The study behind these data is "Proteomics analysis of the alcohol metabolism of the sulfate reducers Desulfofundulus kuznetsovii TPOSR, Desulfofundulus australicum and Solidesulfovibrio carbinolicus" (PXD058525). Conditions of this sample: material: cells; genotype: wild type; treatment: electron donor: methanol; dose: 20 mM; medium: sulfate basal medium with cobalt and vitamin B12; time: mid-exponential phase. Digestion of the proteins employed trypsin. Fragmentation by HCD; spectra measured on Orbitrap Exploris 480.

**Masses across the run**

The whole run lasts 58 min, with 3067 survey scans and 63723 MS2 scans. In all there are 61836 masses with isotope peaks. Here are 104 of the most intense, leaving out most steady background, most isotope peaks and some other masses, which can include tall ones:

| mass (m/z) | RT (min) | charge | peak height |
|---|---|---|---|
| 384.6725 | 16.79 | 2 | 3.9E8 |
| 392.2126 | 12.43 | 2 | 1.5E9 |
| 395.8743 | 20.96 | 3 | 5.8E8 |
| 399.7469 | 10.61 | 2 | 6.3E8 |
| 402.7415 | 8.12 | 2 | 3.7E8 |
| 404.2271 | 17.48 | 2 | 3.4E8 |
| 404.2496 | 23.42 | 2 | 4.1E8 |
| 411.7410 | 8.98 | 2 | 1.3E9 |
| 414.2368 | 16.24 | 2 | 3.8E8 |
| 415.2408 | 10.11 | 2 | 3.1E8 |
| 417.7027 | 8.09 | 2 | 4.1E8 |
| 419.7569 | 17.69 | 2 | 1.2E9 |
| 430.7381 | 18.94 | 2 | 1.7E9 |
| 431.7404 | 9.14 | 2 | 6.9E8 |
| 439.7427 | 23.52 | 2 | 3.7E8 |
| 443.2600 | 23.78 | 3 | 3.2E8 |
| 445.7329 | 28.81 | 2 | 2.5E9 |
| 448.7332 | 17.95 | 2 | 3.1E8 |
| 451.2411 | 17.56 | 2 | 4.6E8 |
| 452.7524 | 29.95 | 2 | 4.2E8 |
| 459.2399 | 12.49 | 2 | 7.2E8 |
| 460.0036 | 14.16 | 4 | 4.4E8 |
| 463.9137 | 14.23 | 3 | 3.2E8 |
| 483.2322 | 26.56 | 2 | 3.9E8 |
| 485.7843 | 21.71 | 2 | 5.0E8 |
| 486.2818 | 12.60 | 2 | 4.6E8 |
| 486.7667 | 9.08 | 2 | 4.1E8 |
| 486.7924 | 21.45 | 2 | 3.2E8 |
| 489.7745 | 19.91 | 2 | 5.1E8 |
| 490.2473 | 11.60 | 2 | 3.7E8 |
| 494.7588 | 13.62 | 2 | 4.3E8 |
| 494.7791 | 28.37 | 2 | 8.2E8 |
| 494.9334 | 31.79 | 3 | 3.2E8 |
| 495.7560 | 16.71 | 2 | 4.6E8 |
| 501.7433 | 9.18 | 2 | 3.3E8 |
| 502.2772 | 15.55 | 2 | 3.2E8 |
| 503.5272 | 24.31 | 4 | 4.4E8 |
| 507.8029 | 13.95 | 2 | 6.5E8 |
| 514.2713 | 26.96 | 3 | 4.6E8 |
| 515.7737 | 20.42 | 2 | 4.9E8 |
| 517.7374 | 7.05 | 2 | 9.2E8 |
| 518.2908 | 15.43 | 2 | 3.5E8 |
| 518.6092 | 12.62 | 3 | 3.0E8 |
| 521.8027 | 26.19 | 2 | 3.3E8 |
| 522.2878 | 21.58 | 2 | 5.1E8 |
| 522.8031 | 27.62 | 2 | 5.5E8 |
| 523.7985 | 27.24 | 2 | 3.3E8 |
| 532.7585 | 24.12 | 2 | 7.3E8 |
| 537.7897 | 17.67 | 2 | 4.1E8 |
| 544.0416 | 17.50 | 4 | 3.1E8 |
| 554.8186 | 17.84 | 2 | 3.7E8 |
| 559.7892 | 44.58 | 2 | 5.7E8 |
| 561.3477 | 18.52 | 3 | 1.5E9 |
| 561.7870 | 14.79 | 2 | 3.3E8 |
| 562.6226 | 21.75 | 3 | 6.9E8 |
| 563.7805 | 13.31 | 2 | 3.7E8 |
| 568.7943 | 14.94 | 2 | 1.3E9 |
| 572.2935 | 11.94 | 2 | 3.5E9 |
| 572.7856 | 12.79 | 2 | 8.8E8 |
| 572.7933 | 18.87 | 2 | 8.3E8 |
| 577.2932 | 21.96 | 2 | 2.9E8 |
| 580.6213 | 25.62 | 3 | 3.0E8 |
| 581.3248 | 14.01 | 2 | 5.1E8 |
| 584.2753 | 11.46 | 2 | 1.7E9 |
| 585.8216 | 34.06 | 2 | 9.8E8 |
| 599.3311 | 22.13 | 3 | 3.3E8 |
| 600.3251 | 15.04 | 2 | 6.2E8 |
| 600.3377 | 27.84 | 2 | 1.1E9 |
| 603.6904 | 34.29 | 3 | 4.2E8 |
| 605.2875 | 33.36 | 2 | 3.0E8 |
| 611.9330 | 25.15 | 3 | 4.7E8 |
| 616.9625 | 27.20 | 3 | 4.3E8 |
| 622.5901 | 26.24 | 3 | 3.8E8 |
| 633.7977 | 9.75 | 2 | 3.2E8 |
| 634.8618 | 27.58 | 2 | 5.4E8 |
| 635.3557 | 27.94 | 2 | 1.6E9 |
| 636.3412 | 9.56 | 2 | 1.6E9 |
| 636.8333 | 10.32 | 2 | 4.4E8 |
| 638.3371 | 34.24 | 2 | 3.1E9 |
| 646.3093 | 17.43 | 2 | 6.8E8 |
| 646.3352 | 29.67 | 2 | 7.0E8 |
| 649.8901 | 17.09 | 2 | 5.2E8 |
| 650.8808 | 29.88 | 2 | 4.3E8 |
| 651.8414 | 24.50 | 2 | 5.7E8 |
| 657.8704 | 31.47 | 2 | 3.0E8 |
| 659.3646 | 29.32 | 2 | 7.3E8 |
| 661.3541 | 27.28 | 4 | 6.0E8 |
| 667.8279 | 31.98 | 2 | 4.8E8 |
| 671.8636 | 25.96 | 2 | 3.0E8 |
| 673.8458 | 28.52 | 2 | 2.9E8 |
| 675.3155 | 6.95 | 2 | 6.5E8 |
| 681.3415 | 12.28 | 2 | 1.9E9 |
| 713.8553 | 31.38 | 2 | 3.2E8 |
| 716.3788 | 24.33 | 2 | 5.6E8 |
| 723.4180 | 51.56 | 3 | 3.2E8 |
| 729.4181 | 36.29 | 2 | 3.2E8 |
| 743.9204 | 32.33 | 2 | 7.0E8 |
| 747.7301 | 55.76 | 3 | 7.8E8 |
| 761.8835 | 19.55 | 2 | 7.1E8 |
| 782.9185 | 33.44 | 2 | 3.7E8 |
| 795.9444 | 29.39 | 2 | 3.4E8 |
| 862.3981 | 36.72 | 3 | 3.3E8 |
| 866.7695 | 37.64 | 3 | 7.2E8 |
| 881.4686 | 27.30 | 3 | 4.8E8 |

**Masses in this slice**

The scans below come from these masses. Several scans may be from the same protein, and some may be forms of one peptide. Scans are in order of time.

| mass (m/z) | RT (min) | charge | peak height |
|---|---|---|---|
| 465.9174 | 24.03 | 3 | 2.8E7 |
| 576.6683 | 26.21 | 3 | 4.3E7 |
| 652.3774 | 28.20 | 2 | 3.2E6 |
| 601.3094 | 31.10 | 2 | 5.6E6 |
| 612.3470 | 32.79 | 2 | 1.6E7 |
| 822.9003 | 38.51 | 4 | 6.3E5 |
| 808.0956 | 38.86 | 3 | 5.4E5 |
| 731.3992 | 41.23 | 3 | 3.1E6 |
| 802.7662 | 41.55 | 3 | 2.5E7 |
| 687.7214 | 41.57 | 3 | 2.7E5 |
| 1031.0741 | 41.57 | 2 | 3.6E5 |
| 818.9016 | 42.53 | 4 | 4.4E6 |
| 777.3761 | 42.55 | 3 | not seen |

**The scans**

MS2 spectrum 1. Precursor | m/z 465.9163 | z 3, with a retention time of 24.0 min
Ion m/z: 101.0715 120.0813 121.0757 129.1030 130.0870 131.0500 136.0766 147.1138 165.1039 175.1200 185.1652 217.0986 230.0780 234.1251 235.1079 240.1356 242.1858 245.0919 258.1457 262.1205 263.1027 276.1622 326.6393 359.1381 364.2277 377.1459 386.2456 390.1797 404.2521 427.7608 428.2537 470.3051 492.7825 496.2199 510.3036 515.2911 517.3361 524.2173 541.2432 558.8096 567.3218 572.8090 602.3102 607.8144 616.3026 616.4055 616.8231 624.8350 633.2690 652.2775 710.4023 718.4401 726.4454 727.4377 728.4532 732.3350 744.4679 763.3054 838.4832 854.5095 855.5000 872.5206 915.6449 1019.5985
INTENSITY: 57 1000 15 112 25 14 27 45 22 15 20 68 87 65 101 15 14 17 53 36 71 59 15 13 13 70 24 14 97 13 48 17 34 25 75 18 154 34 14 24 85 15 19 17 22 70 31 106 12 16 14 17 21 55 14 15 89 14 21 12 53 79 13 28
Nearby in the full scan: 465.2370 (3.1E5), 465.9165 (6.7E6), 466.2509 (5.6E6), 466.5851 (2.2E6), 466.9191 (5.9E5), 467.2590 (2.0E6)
Proposed peptide: FDNFQQVIKEK
Reliability: 99%
Source protein: Molybdopterin oxidoreductase (C3Y92_08225, A0A4P6HJE4, Solidesulfovibrio carbinolicus)
Peak annotations: 101.0715 Imm-Q; 120.0813 Imm-F; 129.1030 y1-H2O; 130.0870 y1-NH3; 147.1138 y1; 230.0780 internal DN; 234.1251 internal NF-CO; 235.1079 a2; 242.1858 internal IK; 245.0919 b2-H2O; 258.1457 y2-H2O; 262.1205 internal NF; 263.1027 b2; 359.1381 b3-H2O; 364.2277 y6-NH3^2; 377.1459 b3; 386.2456 y3-H2O; 390.1797 internal NFQ; 404.2521 y3; 427.7608 y7-H2O^2; 428.2537 y7-NH3^2; 496.2199 a4; 510.3036 y8^2; 517.3361 y4; 524.2173 b4; 558.8096 y9-NH3^2; 567.3218 y9^2; 616.3026 b10-H2O^2; 616.4055 y5; 624.8350 y10^2; 652.2775 b5; 726.4454 y6-H2O; 727.4377 y6-NH3; 744.4679 y6; 763.3054 b6-NH3; 854.5095 y7-H2O; 855.5000 y7-NH3; 872.5206 y7; 1019.5985 y8

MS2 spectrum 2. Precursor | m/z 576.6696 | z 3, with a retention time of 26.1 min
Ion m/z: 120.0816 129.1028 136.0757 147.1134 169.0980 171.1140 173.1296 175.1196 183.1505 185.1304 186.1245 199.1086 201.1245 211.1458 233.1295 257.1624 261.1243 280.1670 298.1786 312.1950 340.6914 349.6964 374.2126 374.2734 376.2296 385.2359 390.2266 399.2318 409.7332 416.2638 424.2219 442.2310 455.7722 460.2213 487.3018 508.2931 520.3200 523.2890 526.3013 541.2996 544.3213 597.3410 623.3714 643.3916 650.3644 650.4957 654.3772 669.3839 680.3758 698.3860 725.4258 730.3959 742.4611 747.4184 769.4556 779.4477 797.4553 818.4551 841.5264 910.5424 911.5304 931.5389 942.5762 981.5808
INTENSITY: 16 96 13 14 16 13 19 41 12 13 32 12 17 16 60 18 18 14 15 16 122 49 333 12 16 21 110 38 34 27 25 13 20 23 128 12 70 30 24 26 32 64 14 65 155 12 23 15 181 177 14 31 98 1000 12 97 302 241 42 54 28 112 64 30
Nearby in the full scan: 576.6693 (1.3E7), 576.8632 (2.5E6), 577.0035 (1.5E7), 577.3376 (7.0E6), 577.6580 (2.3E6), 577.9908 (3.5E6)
Proposed peptide: AGKPATATVLAPYAQLR
Reliability: 99%
Source protein: Molybdopterin oxidoreductase (C3Y92_08225, A0A4P6HJE4, Solidesulfovibrio carbinolicus)
Peak annotations: 136.0757 Imm-Y; 169.0980 b4-NH3^2; 173.1296 internal TV-CO; 175.1196 y1; 185.1304 internal LA; 186.1245 internal GK; 201.1245 internal TV; 233.1295 internal PY-CO; 257.1624 b3; 261.1243 internal PY; 340.6914 b8-H2O^2; 349.6964 b8^2; 374.2126 y6^2; 390.2266 b9-H2O^2; 399.2318 b9^2; 409.7332 y7^2; 416.2638 y3; 442.2310 internal PATAT; 455.7722 b10^2; 460.2213 internal PYAQ; 487.3018 y4; 508.2931 b6-H2O; 526.3013 b6; 541.2996 internal PATATV; 597.3410 b7; 650.3644 y5; 680.3758 b8-H2O; 698.3860 b8; 730.3959 y6-NH3; 747.4184 y6; 769.4556 a9; 779.4477 b9-H2O; 797.4553 b9; 818.4551 y7; 910.5424 b10; 931.5389 y8; 981.5808 b11
Likely co-fragmented peptide: LPTVVVIQQR (2+, m/z 576.86): 211.1458 b2; 312.1950 b3; 544.3213 y4; 643.3916 y5; 742.4611 y6; 841.5264 y7; 942.5762 y8

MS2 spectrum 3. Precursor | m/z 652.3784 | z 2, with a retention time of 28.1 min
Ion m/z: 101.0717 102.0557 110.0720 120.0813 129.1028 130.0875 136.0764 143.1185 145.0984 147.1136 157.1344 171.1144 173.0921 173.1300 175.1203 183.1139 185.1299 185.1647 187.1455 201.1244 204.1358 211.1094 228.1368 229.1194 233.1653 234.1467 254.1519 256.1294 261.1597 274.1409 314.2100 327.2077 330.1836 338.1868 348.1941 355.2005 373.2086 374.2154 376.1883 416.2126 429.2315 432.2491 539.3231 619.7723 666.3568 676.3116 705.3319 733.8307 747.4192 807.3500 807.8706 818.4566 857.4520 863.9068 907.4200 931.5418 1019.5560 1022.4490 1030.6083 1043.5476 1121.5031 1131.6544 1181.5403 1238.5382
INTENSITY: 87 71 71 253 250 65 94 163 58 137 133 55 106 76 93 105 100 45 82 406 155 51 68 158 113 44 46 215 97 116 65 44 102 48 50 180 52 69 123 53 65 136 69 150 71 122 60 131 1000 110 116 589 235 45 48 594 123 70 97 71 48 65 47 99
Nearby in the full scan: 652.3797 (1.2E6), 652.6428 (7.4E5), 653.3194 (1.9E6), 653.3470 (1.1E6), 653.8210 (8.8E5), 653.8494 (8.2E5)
Against scan 2, the neutral mass is about 424.24 Da lighter. Shared peaks include scan 2's y1, y6, y6^2, y7 and y8. Moved by the same mass: scan 2's b7 to 173.0921 (b2 here), b8 to 274.1409 (b3 here), b9 to 373.2086 (b4 here).
Proposed peptide: TATVLAPYAQLR
Reliability: 99%
Source protein: Molybdopterin oxidoreductase (C3Y92_08225, A0A4P6HJE4, Solidesulfovibrio carbinolicus)
Peak annotations: 101.0717 Imm-Q; 136.0764 Imm-Y; 145.0984 a2; 157.1344 internal LA-CO; 173.0921 b2; 173.1300 internal TV-CO; 175.1203 y1; 183.1139 internal TV-H2O; 185.1299 internal LA; 201.1244 internal TV; 256.1294 b3-H2O; 274.1409 b3; 314.2100 internal TVL; 355.2005 b4-H2O; 373.2086 b4; 374.2154 y6^2; 539.3231 b6-H2O; 747.4192 y6; 818.4566 y7; 931.5418 y8; 1030.6083 y9; 1131.6544 y10

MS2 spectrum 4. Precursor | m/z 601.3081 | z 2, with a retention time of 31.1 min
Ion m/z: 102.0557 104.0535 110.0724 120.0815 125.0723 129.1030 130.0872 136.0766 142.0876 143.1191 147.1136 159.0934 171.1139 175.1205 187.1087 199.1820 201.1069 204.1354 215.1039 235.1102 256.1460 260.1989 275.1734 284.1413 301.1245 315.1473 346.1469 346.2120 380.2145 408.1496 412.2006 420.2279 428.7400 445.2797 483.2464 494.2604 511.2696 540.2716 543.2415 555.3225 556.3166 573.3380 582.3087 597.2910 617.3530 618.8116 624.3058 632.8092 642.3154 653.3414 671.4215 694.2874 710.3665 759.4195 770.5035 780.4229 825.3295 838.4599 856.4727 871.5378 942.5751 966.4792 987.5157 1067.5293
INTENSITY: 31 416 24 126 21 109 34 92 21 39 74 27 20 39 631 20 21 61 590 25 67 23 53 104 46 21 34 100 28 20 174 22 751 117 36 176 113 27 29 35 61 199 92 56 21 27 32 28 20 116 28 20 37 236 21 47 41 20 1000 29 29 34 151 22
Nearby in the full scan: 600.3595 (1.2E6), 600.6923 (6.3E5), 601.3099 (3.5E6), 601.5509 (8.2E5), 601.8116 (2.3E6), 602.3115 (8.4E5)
Proposed peptide: DVMPWQVAAGK
Reliability: 99%
Source protein: Molybdopterin oxidoreductase (C3Y92_08225, A0A4P6HJE4, Solidesulfovibrio carbinolicus)
Peak annotations: 104.0535 Imm-M; 129.1030 y1-H2O; 130.0872 y1-NH3; 143.1191 internal VA-CO; 147.1136 y1; 159.0934 Imm-W; 171.1139 internal VA; 187.1087 a2; 204.1354 y2; 215.1039 b2; 256.1460 internal PW-CO; 275.1734 y3; 284.1413 internal PW; 315.1473 internal WQ; 346.1469 b3; 346.2120 y4; 380.2145 y7^2; 412.2006 internal PWQ; 420.2279 y8-NH3^2; 428.7400 y8^2; 445.2797 y5; 494.2604 y9^2; 511.2696 internal PWQV; 543.2415 internal MPWQ; 556.3166 y6-NH3; 573.3380 y6; 582.3087 internal PWQVA; 653.3414 internal PWQVAA; 759.4195 y7; 856.4727 y8; 987.5157 y9

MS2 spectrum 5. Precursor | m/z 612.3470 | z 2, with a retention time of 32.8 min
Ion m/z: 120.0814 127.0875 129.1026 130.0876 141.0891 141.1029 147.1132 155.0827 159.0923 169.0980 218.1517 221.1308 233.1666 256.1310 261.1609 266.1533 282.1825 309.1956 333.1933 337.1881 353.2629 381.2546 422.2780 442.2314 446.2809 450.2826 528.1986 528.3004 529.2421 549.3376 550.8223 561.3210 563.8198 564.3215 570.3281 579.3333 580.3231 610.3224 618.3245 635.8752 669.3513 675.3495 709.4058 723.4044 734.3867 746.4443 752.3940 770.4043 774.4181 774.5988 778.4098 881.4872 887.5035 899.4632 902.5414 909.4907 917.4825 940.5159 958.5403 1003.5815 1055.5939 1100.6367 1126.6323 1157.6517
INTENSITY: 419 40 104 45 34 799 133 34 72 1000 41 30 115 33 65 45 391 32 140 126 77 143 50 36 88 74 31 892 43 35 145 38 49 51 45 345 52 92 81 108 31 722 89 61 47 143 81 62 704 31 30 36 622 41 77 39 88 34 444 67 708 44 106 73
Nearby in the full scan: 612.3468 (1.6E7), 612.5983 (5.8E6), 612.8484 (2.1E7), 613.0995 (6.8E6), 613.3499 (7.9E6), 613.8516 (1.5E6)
Proposed peptide: PAPALVGGDLWK
Reliability: 99%
Source protein: Molybdopterin oxidoreductase (C3Y92_08225, A0A4P6HJE4, Solidesulfovibrio carbinolicus)
Peak annotations: 129.1026 y1-H2O; 130.0876 y1-NH3; 141.1029 a2; 147.1132 y1; 159.0923 Imm-W; 169.0980 b2; 266.1533 b3; 282.1825 internal PAL; 309.1956 a4; 333.1933 y2; 337.1881 b4; 381.2546 internal PALV; 446.2809 y3; 528.3004 y10^2; 549.3376 b6; 563.8198 y11^2; 564.3215 y11^2 isotope; 618.3245 y5; 675.3495 y6; 774.4181 y7; 778.4098 b9; 887.5035 y8; 958.5403 y9; 1055.5939 y10; 1126.6323 y11

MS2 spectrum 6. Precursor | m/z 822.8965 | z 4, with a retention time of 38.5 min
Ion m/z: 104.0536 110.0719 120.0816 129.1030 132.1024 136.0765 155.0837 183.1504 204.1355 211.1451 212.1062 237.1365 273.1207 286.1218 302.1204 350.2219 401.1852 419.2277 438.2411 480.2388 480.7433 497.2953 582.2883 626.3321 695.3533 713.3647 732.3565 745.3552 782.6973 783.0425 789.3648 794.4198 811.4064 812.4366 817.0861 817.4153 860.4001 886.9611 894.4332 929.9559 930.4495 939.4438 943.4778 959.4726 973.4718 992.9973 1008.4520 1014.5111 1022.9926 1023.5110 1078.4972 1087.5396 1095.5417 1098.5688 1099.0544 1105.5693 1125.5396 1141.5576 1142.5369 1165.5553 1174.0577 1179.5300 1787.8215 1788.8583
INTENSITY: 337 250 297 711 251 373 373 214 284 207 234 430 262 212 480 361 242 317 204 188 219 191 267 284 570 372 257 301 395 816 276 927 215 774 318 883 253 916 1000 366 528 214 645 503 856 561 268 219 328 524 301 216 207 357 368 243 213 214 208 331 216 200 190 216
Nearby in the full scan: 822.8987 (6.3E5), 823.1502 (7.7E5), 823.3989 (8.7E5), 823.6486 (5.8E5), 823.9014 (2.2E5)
Proposed peptide: VHIFESVM[+15.9949]PGMVSAPLGFGHTAFDYYSQGK
Reliability: 95%
Source protein: Molybdopterin oxidoreductase (C3Y92_08225, A0A4P6HJE4, Solidesulfovibrio carbinolicus)
Peak annotations: 104.0536 Imm-M; 110.0719 Imm-H; 120.0816 Imm-F; 129.1030 y1-H2O; 136.0765 Imm-Y; 155.0837 internal PG; 183.1504 internal PL-CO; 204.1355 y2; 211.1451 internal PL; 237.1365 b2; 273.1207 internal SQG; 286.1218 internal PGM; 302.1204 internal M[+15.9949]PG; 350.2219 b3; 401.1852 internal VM[+15.9949]PG; 419.2277 y4; 480.2388 b8^2; 480.7433 b8^2 isotope; 497.2953 b4; 582.2883 y5; 626.3321 b5; 695.3533 b6-H2O; 713.3647 b6; 745.3552 y6; 789.3648 y14^2; 794.4198 b7-H2O; 812.4366 b7; 860.4001 y7; 894.4332 y16^2; 929.9559 y17^2; 930.4495 y17^2 isotope; 959.4726 b8; 973.4718 y18^2; 1022.9926 y19^2; 1078.4972 y9; 1095.5417 b10-H2O; 1141.5576 b22^2; 1165.5553 y22^2; 1179.5300 y10; 1787.8215 y16

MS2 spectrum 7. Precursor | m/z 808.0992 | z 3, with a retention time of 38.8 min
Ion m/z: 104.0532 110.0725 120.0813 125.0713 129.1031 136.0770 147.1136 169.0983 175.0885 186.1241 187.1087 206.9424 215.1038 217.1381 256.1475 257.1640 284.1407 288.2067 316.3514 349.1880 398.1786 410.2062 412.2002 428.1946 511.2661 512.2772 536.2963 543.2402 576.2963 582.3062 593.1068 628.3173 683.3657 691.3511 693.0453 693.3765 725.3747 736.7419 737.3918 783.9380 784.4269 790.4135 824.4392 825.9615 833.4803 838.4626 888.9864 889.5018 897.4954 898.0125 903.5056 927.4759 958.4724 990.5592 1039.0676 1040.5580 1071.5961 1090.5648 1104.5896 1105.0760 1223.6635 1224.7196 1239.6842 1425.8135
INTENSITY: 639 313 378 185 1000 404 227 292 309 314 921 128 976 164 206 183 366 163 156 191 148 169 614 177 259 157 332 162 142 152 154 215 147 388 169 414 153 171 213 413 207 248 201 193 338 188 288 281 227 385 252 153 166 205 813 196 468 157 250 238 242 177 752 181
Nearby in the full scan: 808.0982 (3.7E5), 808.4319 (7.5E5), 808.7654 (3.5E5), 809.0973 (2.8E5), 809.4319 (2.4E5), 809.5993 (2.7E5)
Relative to scan 4, the neutral mass is about 1220.67 Da heavier. The peaks in common include scan 4's b2 and y1. Shifted by that mass, divided by the ion's charge: that scan's y7^2 to 990.5592 (y19^2 here), y8^2 to 1039.0676 (y20^2 here), y9^2 to 1104.5896 (y21^2 here).
Proposed peptide: DVMPWQVAAGKPAPALVGGDLW[+15.9949]K
Reliability: 90%
Source protein: Molybdopterin oxidoreductase (C3Y92_08225, A0A4P6HJE4, Solidesulfovibrio carbinolicus)
Peak annotations: 104.0532 Imm-M; 129.1031 y1-H2O; 147.1136 y1; 169.0983 internal PA; 186.1241 internal GK; 187.1087 a2; 215.1038 b2; 256.1475 internal PW-CO; 257.1640 internal AGK; 284.1407 internal PW; 349.1880 y2; 412.2002 internal PWQ; 511.2661 internal PWQV; 536.2963 y10^2; 543.2402 internal MPWQ; 582.3062 internal PWQVA; 691.3511 y6; 693.0453 y20^3; 693.3765 y20^3 isotope; 783.9380 y16^2; 790.4135 y7; 833.4803 y17^2; 888.9864 y18-NH3^2; 897.4954 y18^2; 903.5056 y8; 990.5592 y19^2; 1039.0676 y20^2; 1071.5961 y10; 1104.5896 y21^2; 1239.6842 y12

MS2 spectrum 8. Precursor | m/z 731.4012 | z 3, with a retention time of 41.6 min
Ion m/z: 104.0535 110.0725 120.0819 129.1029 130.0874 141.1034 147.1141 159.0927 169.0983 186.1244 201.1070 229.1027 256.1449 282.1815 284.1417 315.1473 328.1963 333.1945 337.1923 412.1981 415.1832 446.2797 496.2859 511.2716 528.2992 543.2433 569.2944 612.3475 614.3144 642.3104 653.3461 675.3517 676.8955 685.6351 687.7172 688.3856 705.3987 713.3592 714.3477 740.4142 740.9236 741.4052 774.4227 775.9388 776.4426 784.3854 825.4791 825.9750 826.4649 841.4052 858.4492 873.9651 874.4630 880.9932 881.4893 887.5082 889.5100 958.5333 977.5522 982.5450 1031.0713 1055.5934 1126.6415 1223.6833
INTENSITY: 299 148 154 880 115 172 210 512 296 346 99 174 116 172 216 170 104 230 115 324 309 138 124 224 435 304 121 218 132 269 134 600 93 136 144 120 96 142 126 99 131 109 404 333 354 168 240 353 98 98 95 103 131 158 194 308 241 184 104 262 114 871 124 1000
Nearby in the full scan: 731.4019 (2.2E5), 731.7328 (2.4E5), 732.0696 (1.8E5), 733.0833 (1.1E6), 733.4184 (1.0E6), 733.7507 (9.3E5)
Against scan 5, this peptide measures about 968.50 Da heavier. The peaks in common include scan 5's y3, y6, y7, y8, y9, y10, y10^2 and y11.
Proposed peptide: MPWQVAAGKPAPALVGGDLWK
Reliability: 99%
Source protein: Molybdopterin oxidoreductase (C3Y92_08225, A0A4P6HJE4, Solidesulfovibrio carbinolicus)
Peak annotations: 104.0535 Imm-M; 129.1029 y1-H2O; 130.0874 y1-NH3; 141.1034 internal PA-CO; 147.1141 y1; 159.0927 Imm-W; 169.0983 internal PA; 186.1244 internal GK; 201.1070 a2; 229.1027 b2; 256.1449 internal PW-CO; 282.1815 internal PAL; 284.1417 internal PW; 315.1473 internal WQ; 333.1945 y2; 337.1923 internal PAPA; 412.1981 internal PWQ; 415.1832 b3; 446.2797 y3; 511.2716 internal PWQV; 528.2992 y10^2; 543.2433 b4; 569.2944 b11^2; 612.3475 y12^2; 614.3144 a5; 642.3104 b5; 653.3461 b13^2; 675.3517 y6; 687.7172 y20^3; 713.3592 b6; 740.4142 y15^2; 774.4227 y7; 775.9388 y16^2; 776.4426 y16^2 isotope; 784.3854 b7; 825.4791 y17^2; 825.9750 y17^2 isotope; 841.4052 b8; 873.9651 b18^2; 874.4630 b18^2 isotope; 880.9932 y18-NH3^2; 881.4893 y18-NH3^2 isotope; 887.5082 y8; 889.5100 y18^2; 958.5333 y9; 982.5450 y19^2; 1031.0713 y20^2; 1055.5934 y10; 1126.6415 y11; 1223.6833 y12

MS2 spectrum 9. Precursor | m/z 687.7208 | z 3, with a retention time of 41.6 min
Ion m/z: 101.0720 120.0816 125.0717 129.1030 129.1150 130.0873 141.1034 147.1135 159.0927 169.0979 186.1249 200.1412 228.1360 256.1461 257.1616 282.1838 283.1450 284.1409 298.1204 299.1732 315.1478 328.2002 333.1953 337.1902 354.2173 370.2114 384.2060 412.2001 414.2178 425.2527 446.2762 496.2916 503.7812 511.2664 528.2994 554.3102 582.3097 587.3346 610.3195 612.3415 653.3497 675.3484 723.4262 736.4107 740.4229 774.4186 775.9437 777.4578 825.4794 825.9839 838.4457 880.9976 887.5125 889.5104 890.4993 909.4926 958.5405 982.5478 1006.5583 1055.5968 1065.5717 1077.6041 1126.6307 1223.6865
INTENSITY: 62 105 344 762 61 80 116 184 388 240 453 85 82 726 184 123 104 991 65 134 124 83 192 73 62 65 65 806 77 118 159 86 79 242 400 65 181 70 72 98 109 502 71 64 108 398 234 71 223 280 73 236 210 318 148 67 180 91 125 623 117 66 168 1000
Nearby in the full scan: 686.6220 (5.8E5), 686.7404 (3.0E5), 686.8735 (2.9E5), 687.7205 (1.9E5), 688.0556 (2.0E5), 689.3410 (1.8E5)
Against scan 8, this peptide measures about 131.04 Da lighter. The peaks in common include scan 8's y11, y12, y12^2, y15^2, y16^2, y17^2, y18^2 and y19^2. Moved by the same mass: scan 8's b3 to 284.1409 (b2 here), b4 to 412.2001 (b3 here), b5 to 511.2664 (b4 here), b6 to 582.3097 (b5 here), b7 to 653.3497 (b6 here).
Proposed peptide: PWQVAAGKPAPALVGGDLWK
Reliability: 99%
Source protein: Molybdopterin oxidoreductase (C3Y92_08225, A0A4P6HJE4, Solidesulfovibrio carbinolicus)
Peak annotations: 101.0720 Imm-Q; 129.1030 y1-H2O; 130.0873 y1-NH3; 141.1034 internal PA-CO; 147.1135 y1; 159.0927 Imm-W; 169.0979 internal PA; 186.1249 internal GK; 200.1412 internal QV-CO; 228.1360 internal QV; 256.1461 a2; 257.1616 internal AGK; 282.1838 internal PAL; 284.1409 b2; 299.1732 internal QVA; 315.1478 internal WQ; 328.2002 internal AAGK; 333.1953 y2; 337.1902 internal PAPA; 354.2173 internal AGKP; 370.2114 internal QVAA; 384.2060 a3; 412.2001 b3; 414.2178 internal WQV; 446.2762 y3; 503.7812 b10^2; 511.2664 b4; 528.2994 y10^2; 554.3102 a5; 582.3097 b5; 612.3415 y12^2; 653.3497 b6; 675.3484 y6; 740.4229 y15^2; 774.4186 y7; 775.9437 y16^2; 825.4794 y17^2; 825.9839 y17^2 isotope; 880.9976 y18-NH3^2; 887.5125 y8; 889.5104 y18^2; 958.5405 y9; 982.5478 y19^2; 1006.5583 b10; 1055.5968 y10; 1126.6307 y11; 1223.6865 y12

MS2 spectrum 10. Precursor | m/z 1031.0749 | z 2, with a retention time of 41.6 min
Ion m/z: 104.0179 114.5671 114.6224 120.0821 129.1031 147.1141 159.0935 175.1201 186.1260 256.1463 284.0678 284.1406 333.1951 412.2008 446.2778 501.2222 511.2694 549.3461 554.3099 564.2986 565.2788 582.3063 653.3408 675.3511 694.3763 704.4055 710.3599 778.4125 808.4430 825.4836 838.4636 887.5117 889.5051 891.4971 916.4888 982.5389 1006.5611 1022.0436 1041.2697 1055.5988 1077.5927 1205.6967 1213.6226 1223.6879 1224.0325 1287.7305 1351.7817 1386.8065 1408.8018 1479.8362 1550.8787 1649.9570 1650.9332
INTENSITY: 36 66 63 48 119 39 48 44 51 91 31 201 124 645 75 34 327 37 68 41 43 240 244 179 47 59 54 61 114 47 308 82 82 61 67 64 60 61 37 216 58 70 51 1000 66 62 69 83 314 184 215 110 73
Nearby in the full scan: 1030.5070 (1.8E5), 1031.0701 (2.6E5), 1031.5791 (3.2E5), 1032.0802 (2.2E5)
Same neutral mass as scan 9, in a different charge state and at about the same time. The peaks in common include scan 9's y3, y6, y8, y10, y12, y17^2, y18^2 and y19^2.
Proposed peptide: PWQVAAGKPAPALVGGDLWK
Reliability: 99%
Source protein: Molybdopterin oxidoreductase (C3Y92_08225, A0A4P6HJE4, Solidesulfovibrio carbinolicus)
Peak annotations: 129.1031 y1-H2O; 147.1141 y1; 159.0935 Imm-W; 186.1260 internal GK; 256.1463 a2; 284.1406 b2; 333.1951 y2; 412.2008 b3; 446.2778 y3; 511.2694 b4; 549.3461 internal PAPALV; 554.3099 a5; 564.2986 b5-H2O; 565.2788 b5-NH3; 582.3063 b5; 653.3408 b6; 675.3511 y6; 710.3599 b7; 808.4430 b17^2; 825.4836 y17^2; 838.4636 b8; 887.5117 y8; 889.5051 y18^2; 982.5389 y19^2; 1006.5611 b10; 1055.5988 y10; 1205.6967 y12-H2O; 1223.6879 y12; 1287.7305 b13; 1351.7817 y13; 1386.8065 b14; 1408.8018 y14; 1479.8362 y15; 1550.8787 y16; 1649.9570 y17

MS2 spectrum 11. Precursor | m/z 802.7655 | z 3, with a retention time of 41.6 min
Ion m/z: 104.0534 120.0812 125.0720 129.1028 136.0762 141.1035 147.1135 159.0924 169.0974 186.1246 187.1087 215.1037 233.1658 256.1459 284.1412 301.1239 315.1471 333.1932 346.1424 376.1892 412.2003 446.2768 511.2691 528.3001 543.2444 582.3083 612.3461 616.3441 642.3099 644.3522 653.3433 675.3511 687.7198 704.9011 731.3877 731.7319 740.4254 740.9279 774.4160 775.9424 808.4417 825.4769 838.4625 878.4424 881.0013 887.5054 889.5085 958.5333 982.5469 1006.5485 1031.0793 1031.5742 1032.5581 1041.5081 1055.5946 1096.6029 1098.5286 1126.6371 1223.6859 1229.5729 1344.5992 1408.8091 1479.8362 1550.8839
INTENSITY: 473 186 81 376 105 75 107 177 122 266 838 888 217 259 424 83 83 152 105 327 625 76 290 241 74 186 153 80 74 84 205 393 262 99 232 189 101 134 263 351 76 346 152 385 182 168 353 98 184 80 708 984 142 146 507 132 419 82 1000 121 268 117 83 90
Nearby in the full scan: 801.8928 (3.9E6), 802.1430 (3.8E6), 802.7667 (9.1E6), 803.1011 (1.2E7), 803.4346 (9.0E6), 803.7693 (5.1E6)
Against scan 7, this peptide measures about 16.00 Da lighter. Shared peaks include that scan's b2 and y1. Moved by the same mass: scan 7's y2 to 333.1932, y6 to 675.3511, y7 to 774.4160, y8 to 887.5054, y10 to 1055.5946.
Proposed peptide: DVMPWQVAAGKPAPALVGGDLWK
Reliability: 99%
Source protein: Molybdopterin oxidoreductase (C3Y92_08225, A0A4P6HJE4, Solidesulfovibrio carbinolicus)
Peak annotations: 104.0534 Imm-M; 129.1028 y1-H2O; 141.1035 internal PA-CO; 147.1135 y1; 159.0924 Imm-W; 169.0974 internal PA; 186.1246 internal GK; 187.1087 a2; 215.1037 b2; 256.1459 internal PW-CO; 284.1412 internal PW; 315.1471 internal WQ; 333.1932 y2; 346.1424 b3; 412.2003 internal PWQ; 446.2768 y3; 511.2691 internal PWQV; 528.3001 y10^2; 543.2444 internal MPWQ; 582.3083 internal PWQVA; 612.3461 y12^2; 653.3433 internal PWQVAA; 675.3511 y6; 687.7198 y20^3; 704.9011 y14^2; 740.4254 y15^2; 740.9279 y15^2 isotope; 774.4160 y7; 775.9424 y16^2; 825.4769 y17^2; 881.0013 y18-NH3^2; 887.5054 y8; 889.5085 y18^2; 958.5333 y9; 982.5469 y19^2; 1031.0793 y20^2; 1031.5742 y20^2 isotope; 1055.5946 y10; 1096.6029 y21^2; 1126.6371 y11; 1223.6859 y12; 1408.8091 y14; 1479.8362 y15; 1550.8839 y16
Likely co-fragmented peptide: LFDMGYFDDVQVR (2+, m/z 802.88): 376.1892 b3; 616.3441 y5; 878.4424 y7; 1041.5081 y8; 1098.5286 y9; 1229.5729 y10; 1344.5992 y11

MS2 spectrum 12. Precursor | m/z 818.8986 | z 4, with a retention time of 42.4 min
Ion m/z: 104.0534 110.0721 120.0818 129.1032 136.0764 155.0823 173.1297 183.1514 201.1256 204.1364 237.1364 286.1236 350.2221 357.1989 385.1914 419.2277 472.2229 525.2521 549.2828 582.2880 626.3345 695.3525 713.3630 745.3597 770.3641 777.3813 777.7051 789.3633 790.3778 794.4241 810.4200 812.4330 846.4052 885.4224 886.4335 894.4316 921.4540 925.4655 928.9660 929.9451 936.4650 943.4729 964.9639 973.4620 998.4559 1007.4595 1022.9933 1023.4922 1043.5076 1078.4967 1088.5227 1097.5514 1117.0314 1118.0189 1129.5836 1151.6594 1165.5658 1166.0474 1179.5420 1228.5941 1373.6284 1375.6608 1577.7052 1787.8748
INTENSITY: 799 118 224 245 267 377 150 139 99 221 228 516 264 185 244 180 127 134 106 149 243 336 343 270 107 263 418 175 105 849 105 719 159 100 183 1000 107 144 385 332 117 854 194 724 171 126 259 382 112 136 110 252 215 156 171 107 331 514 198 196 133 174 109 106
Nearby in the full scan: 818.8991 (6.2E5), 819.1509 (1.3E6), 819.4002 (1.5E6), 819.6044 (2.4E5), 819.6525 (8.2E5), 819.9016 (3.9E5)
Against scan 6, this peptide measures about 15.99 Da lighter. Recurring here: that scan's y9, y10, y14^2, y16^2, y17^2, y18^2, y19^2 and y22^2. Moved by the same mass: that scan's b8 to 943.4729.
Proposed peptide: VHIFESVMPGMVSAPLGFGHTAFDYYSQGK
Reliability: 99%
Source protein: Molybdopterin oxidoreductase (C3Y92_08225, A0A4P6HJE4, Solidesulfovibrio carbinolicus)
Peak annotations: 104.0534 Imm-M; 110.0721 Imm-H; 120.0818 Imm-F; 129.1032 y1-H2O; 136.0764 Imm-Y; 155.0823 internal PG; 204.1364 y2; 237.1364 b2; 286.1236 internal MPG; 350.2221 b3; 385.1914 internal VMPG; 419.2277 y4; 472.2229 internal PGMVS; 549.2828 b10^2; 582.2880 y5; 626.3345 b5; 695.3525 b6-H2O; 713.3630 b6; 745.3597 y6; 777.3813 y22^3; 789.3633 y14^2; 794.4241 b7-H2O; 812.4330 b7; 885.4224 y16-H2O^2; 894.4316 y16^2; 925.4655 b8-H2O; 929.9451 y17^2; 943.4729 b8; 964.9639 y18-NH3^2; 973.4620 y18^2; 1007.4595 y8; 1022.9933 y19^2; 1023.4922 y19^2 isotope; 1078.4967 y9; 1088.5227 y20^2; 1097.5514 b10; 1117.0314 y21^2; 1165.5658 y22^2; 1179.5420 y10; 1228.5941 b11; 1373.6284 y12; 1577.7052 y14; 1787.8748 y16

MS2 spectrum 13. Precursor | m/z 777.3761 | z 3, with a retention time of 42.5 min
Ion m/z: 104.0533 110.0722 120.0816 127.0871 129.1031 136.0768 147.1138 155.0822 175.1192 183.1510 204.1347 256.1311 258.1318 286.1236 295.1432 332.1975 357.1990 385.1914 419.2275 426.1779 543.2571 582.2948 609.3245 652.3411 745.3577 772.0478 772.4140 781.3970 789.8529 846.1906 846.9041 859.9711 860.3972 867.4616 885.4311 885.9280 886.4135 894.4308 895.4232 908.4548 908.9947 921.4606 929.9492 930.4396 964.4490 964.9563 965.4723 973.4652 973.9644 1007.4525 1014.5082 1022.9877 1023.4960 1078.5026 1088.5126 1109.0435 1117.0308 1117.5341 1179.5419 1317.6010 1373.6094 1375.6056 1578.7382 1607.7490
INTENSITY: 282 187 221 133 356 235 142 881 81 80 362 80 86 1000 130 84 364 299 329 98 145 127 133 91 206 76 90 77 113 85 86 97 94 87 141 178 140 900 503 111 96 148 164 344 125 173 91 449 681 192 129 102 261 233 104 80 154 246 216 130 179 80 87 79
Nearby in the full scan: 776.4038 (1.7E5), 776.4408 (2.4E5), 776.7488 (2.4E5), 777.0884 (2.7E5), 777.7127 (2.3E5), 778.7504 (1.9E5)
Against scan 12, this peptide measures about 942.46 Da lighter. Shared peaks include scan 12's y10, y12, y16^2, y17^2, y18^2, y19^2, y20^2 and y21^2.
Proposed peptide: PGMVSAPLGFGHTAFDYYSQGK
Reliability: 99%
Source protein: Molybdopterin oxidoreductase (C3Y92_08225, A0A4P6HJE4, Solidesulfovibrio carbinolicus)
Peak annotations: 104.0533 Imm-M; 110.0722 Imm-H; 120.0816 Imm-F; 127.0871 a2; 129.1031 y1-H2O; 136.0768 Imm-Y; 147.1138 y1; 155.0822 b2; 204.1347 y2; 256.1311 internal SAP; 258.1318 a3; 286.1236 b3; 332.1975 y3; 357.1990 a4; 385.1914 b4; 419.2275 y4; 543.2571 b6; 582.2948 y5; 745.3577 y6; 860.3972 y7; 885.4311 y16-H2O^2; 885.9280 y16-NH3^2; 894.4308 y16^2; 929.9492 y17^2; 964.4490 y18-H2O^2; 964.9563 y18-NH3^2; 973.4652 y18^2; 973.9644 y18^2 isotope; 1007.4525 y8; 1014.5082 b11; 1022.9877 y19^2; 1078.5026 y9; 1088.5126 y20^2; 1117.0308 y21^2; 1117.5341 y21^2 isotope; 1179.5419 y10; 1373.6094 y12

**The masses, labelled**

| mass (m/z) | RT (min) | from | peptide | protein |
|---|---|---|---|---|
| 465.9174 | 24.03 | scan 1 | FDNFQQVIKEK | Molybdopterin oxidoreductase (A0A4P6HJE4) |
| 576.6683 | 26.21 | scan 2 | AGKPATATVLAPYAQLR | Molybdopterin oxidoreductase (A0A4P6HJE4) |
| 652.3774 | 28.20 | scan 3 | TATVLAPYAQLR | Molybdopterin oxidoreductase (A0A4P6HJE4) |
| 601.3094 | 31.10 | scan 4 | DVMPWQVAAGK | Molybdopterin oxidoreductase (A0A4P6HJE4) |
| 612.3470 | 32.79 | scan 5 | PAPALVGGDLWK | Molybdopterin oxidoreductase (A0A4P6HJE4) |
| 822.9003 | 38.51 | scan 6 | VHIFESVM[+15.9949]PGMVSAPLGFGHTAFDYYSQGK | Molybdopterin oxidoreductase (A0A4P6HJE4) |
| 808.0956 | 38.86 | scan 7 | DVMPWQVAAGKPAPALVGGDLW[+15.9949]K | Molybdopterin oxidoreductase (A0A4P6HJE4) |
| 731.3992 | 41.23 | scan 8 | MPWQVAAGKPAPALVGGDLWK | Molybdopterin oxidoreductase (A0A4P6HJE4) |
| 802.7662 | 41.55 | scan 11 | DVMPWQVAAGKPAPALVGGDLWK | Molybdopterin oxidoreductase (A0A4P6HJE4) |
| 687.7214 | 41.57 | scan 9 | PWQVAAGKPAPALVGGDLWK | Molybdopterin oxidoreductase (A0A4P6HJE4) |
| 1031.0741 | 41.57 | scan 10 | PWQVAAGKPAPALVGGDLWK | Molybdopterin oxidoreductase (A0A4P6HJE4) |
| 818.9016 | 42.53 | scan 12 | VHIFESVMPGMVSAPLGFGHTAFDYYSQGK | Molybdopterin oxidoreductase (A0A4P6HJE4) |
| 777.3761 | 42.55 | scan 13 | PGMVSAPLGFGHTAFDYYSQGK | Molybdopterin oxidoreductase (A0A4P6HJE4) |

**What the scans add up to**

- Scans 1, 2, 3, 4, 5, 6, 7, 8, 9, 10, 11, 12 and 13: 10 peptides of Molybdopterin oxidoreductase (C3Y92_08225, A0A4P6HJE4, Solidesulfovibrio carbinolicus). These scans cover residues 504-514, 529-551, 583-599 and 658-687 of its 716 residues.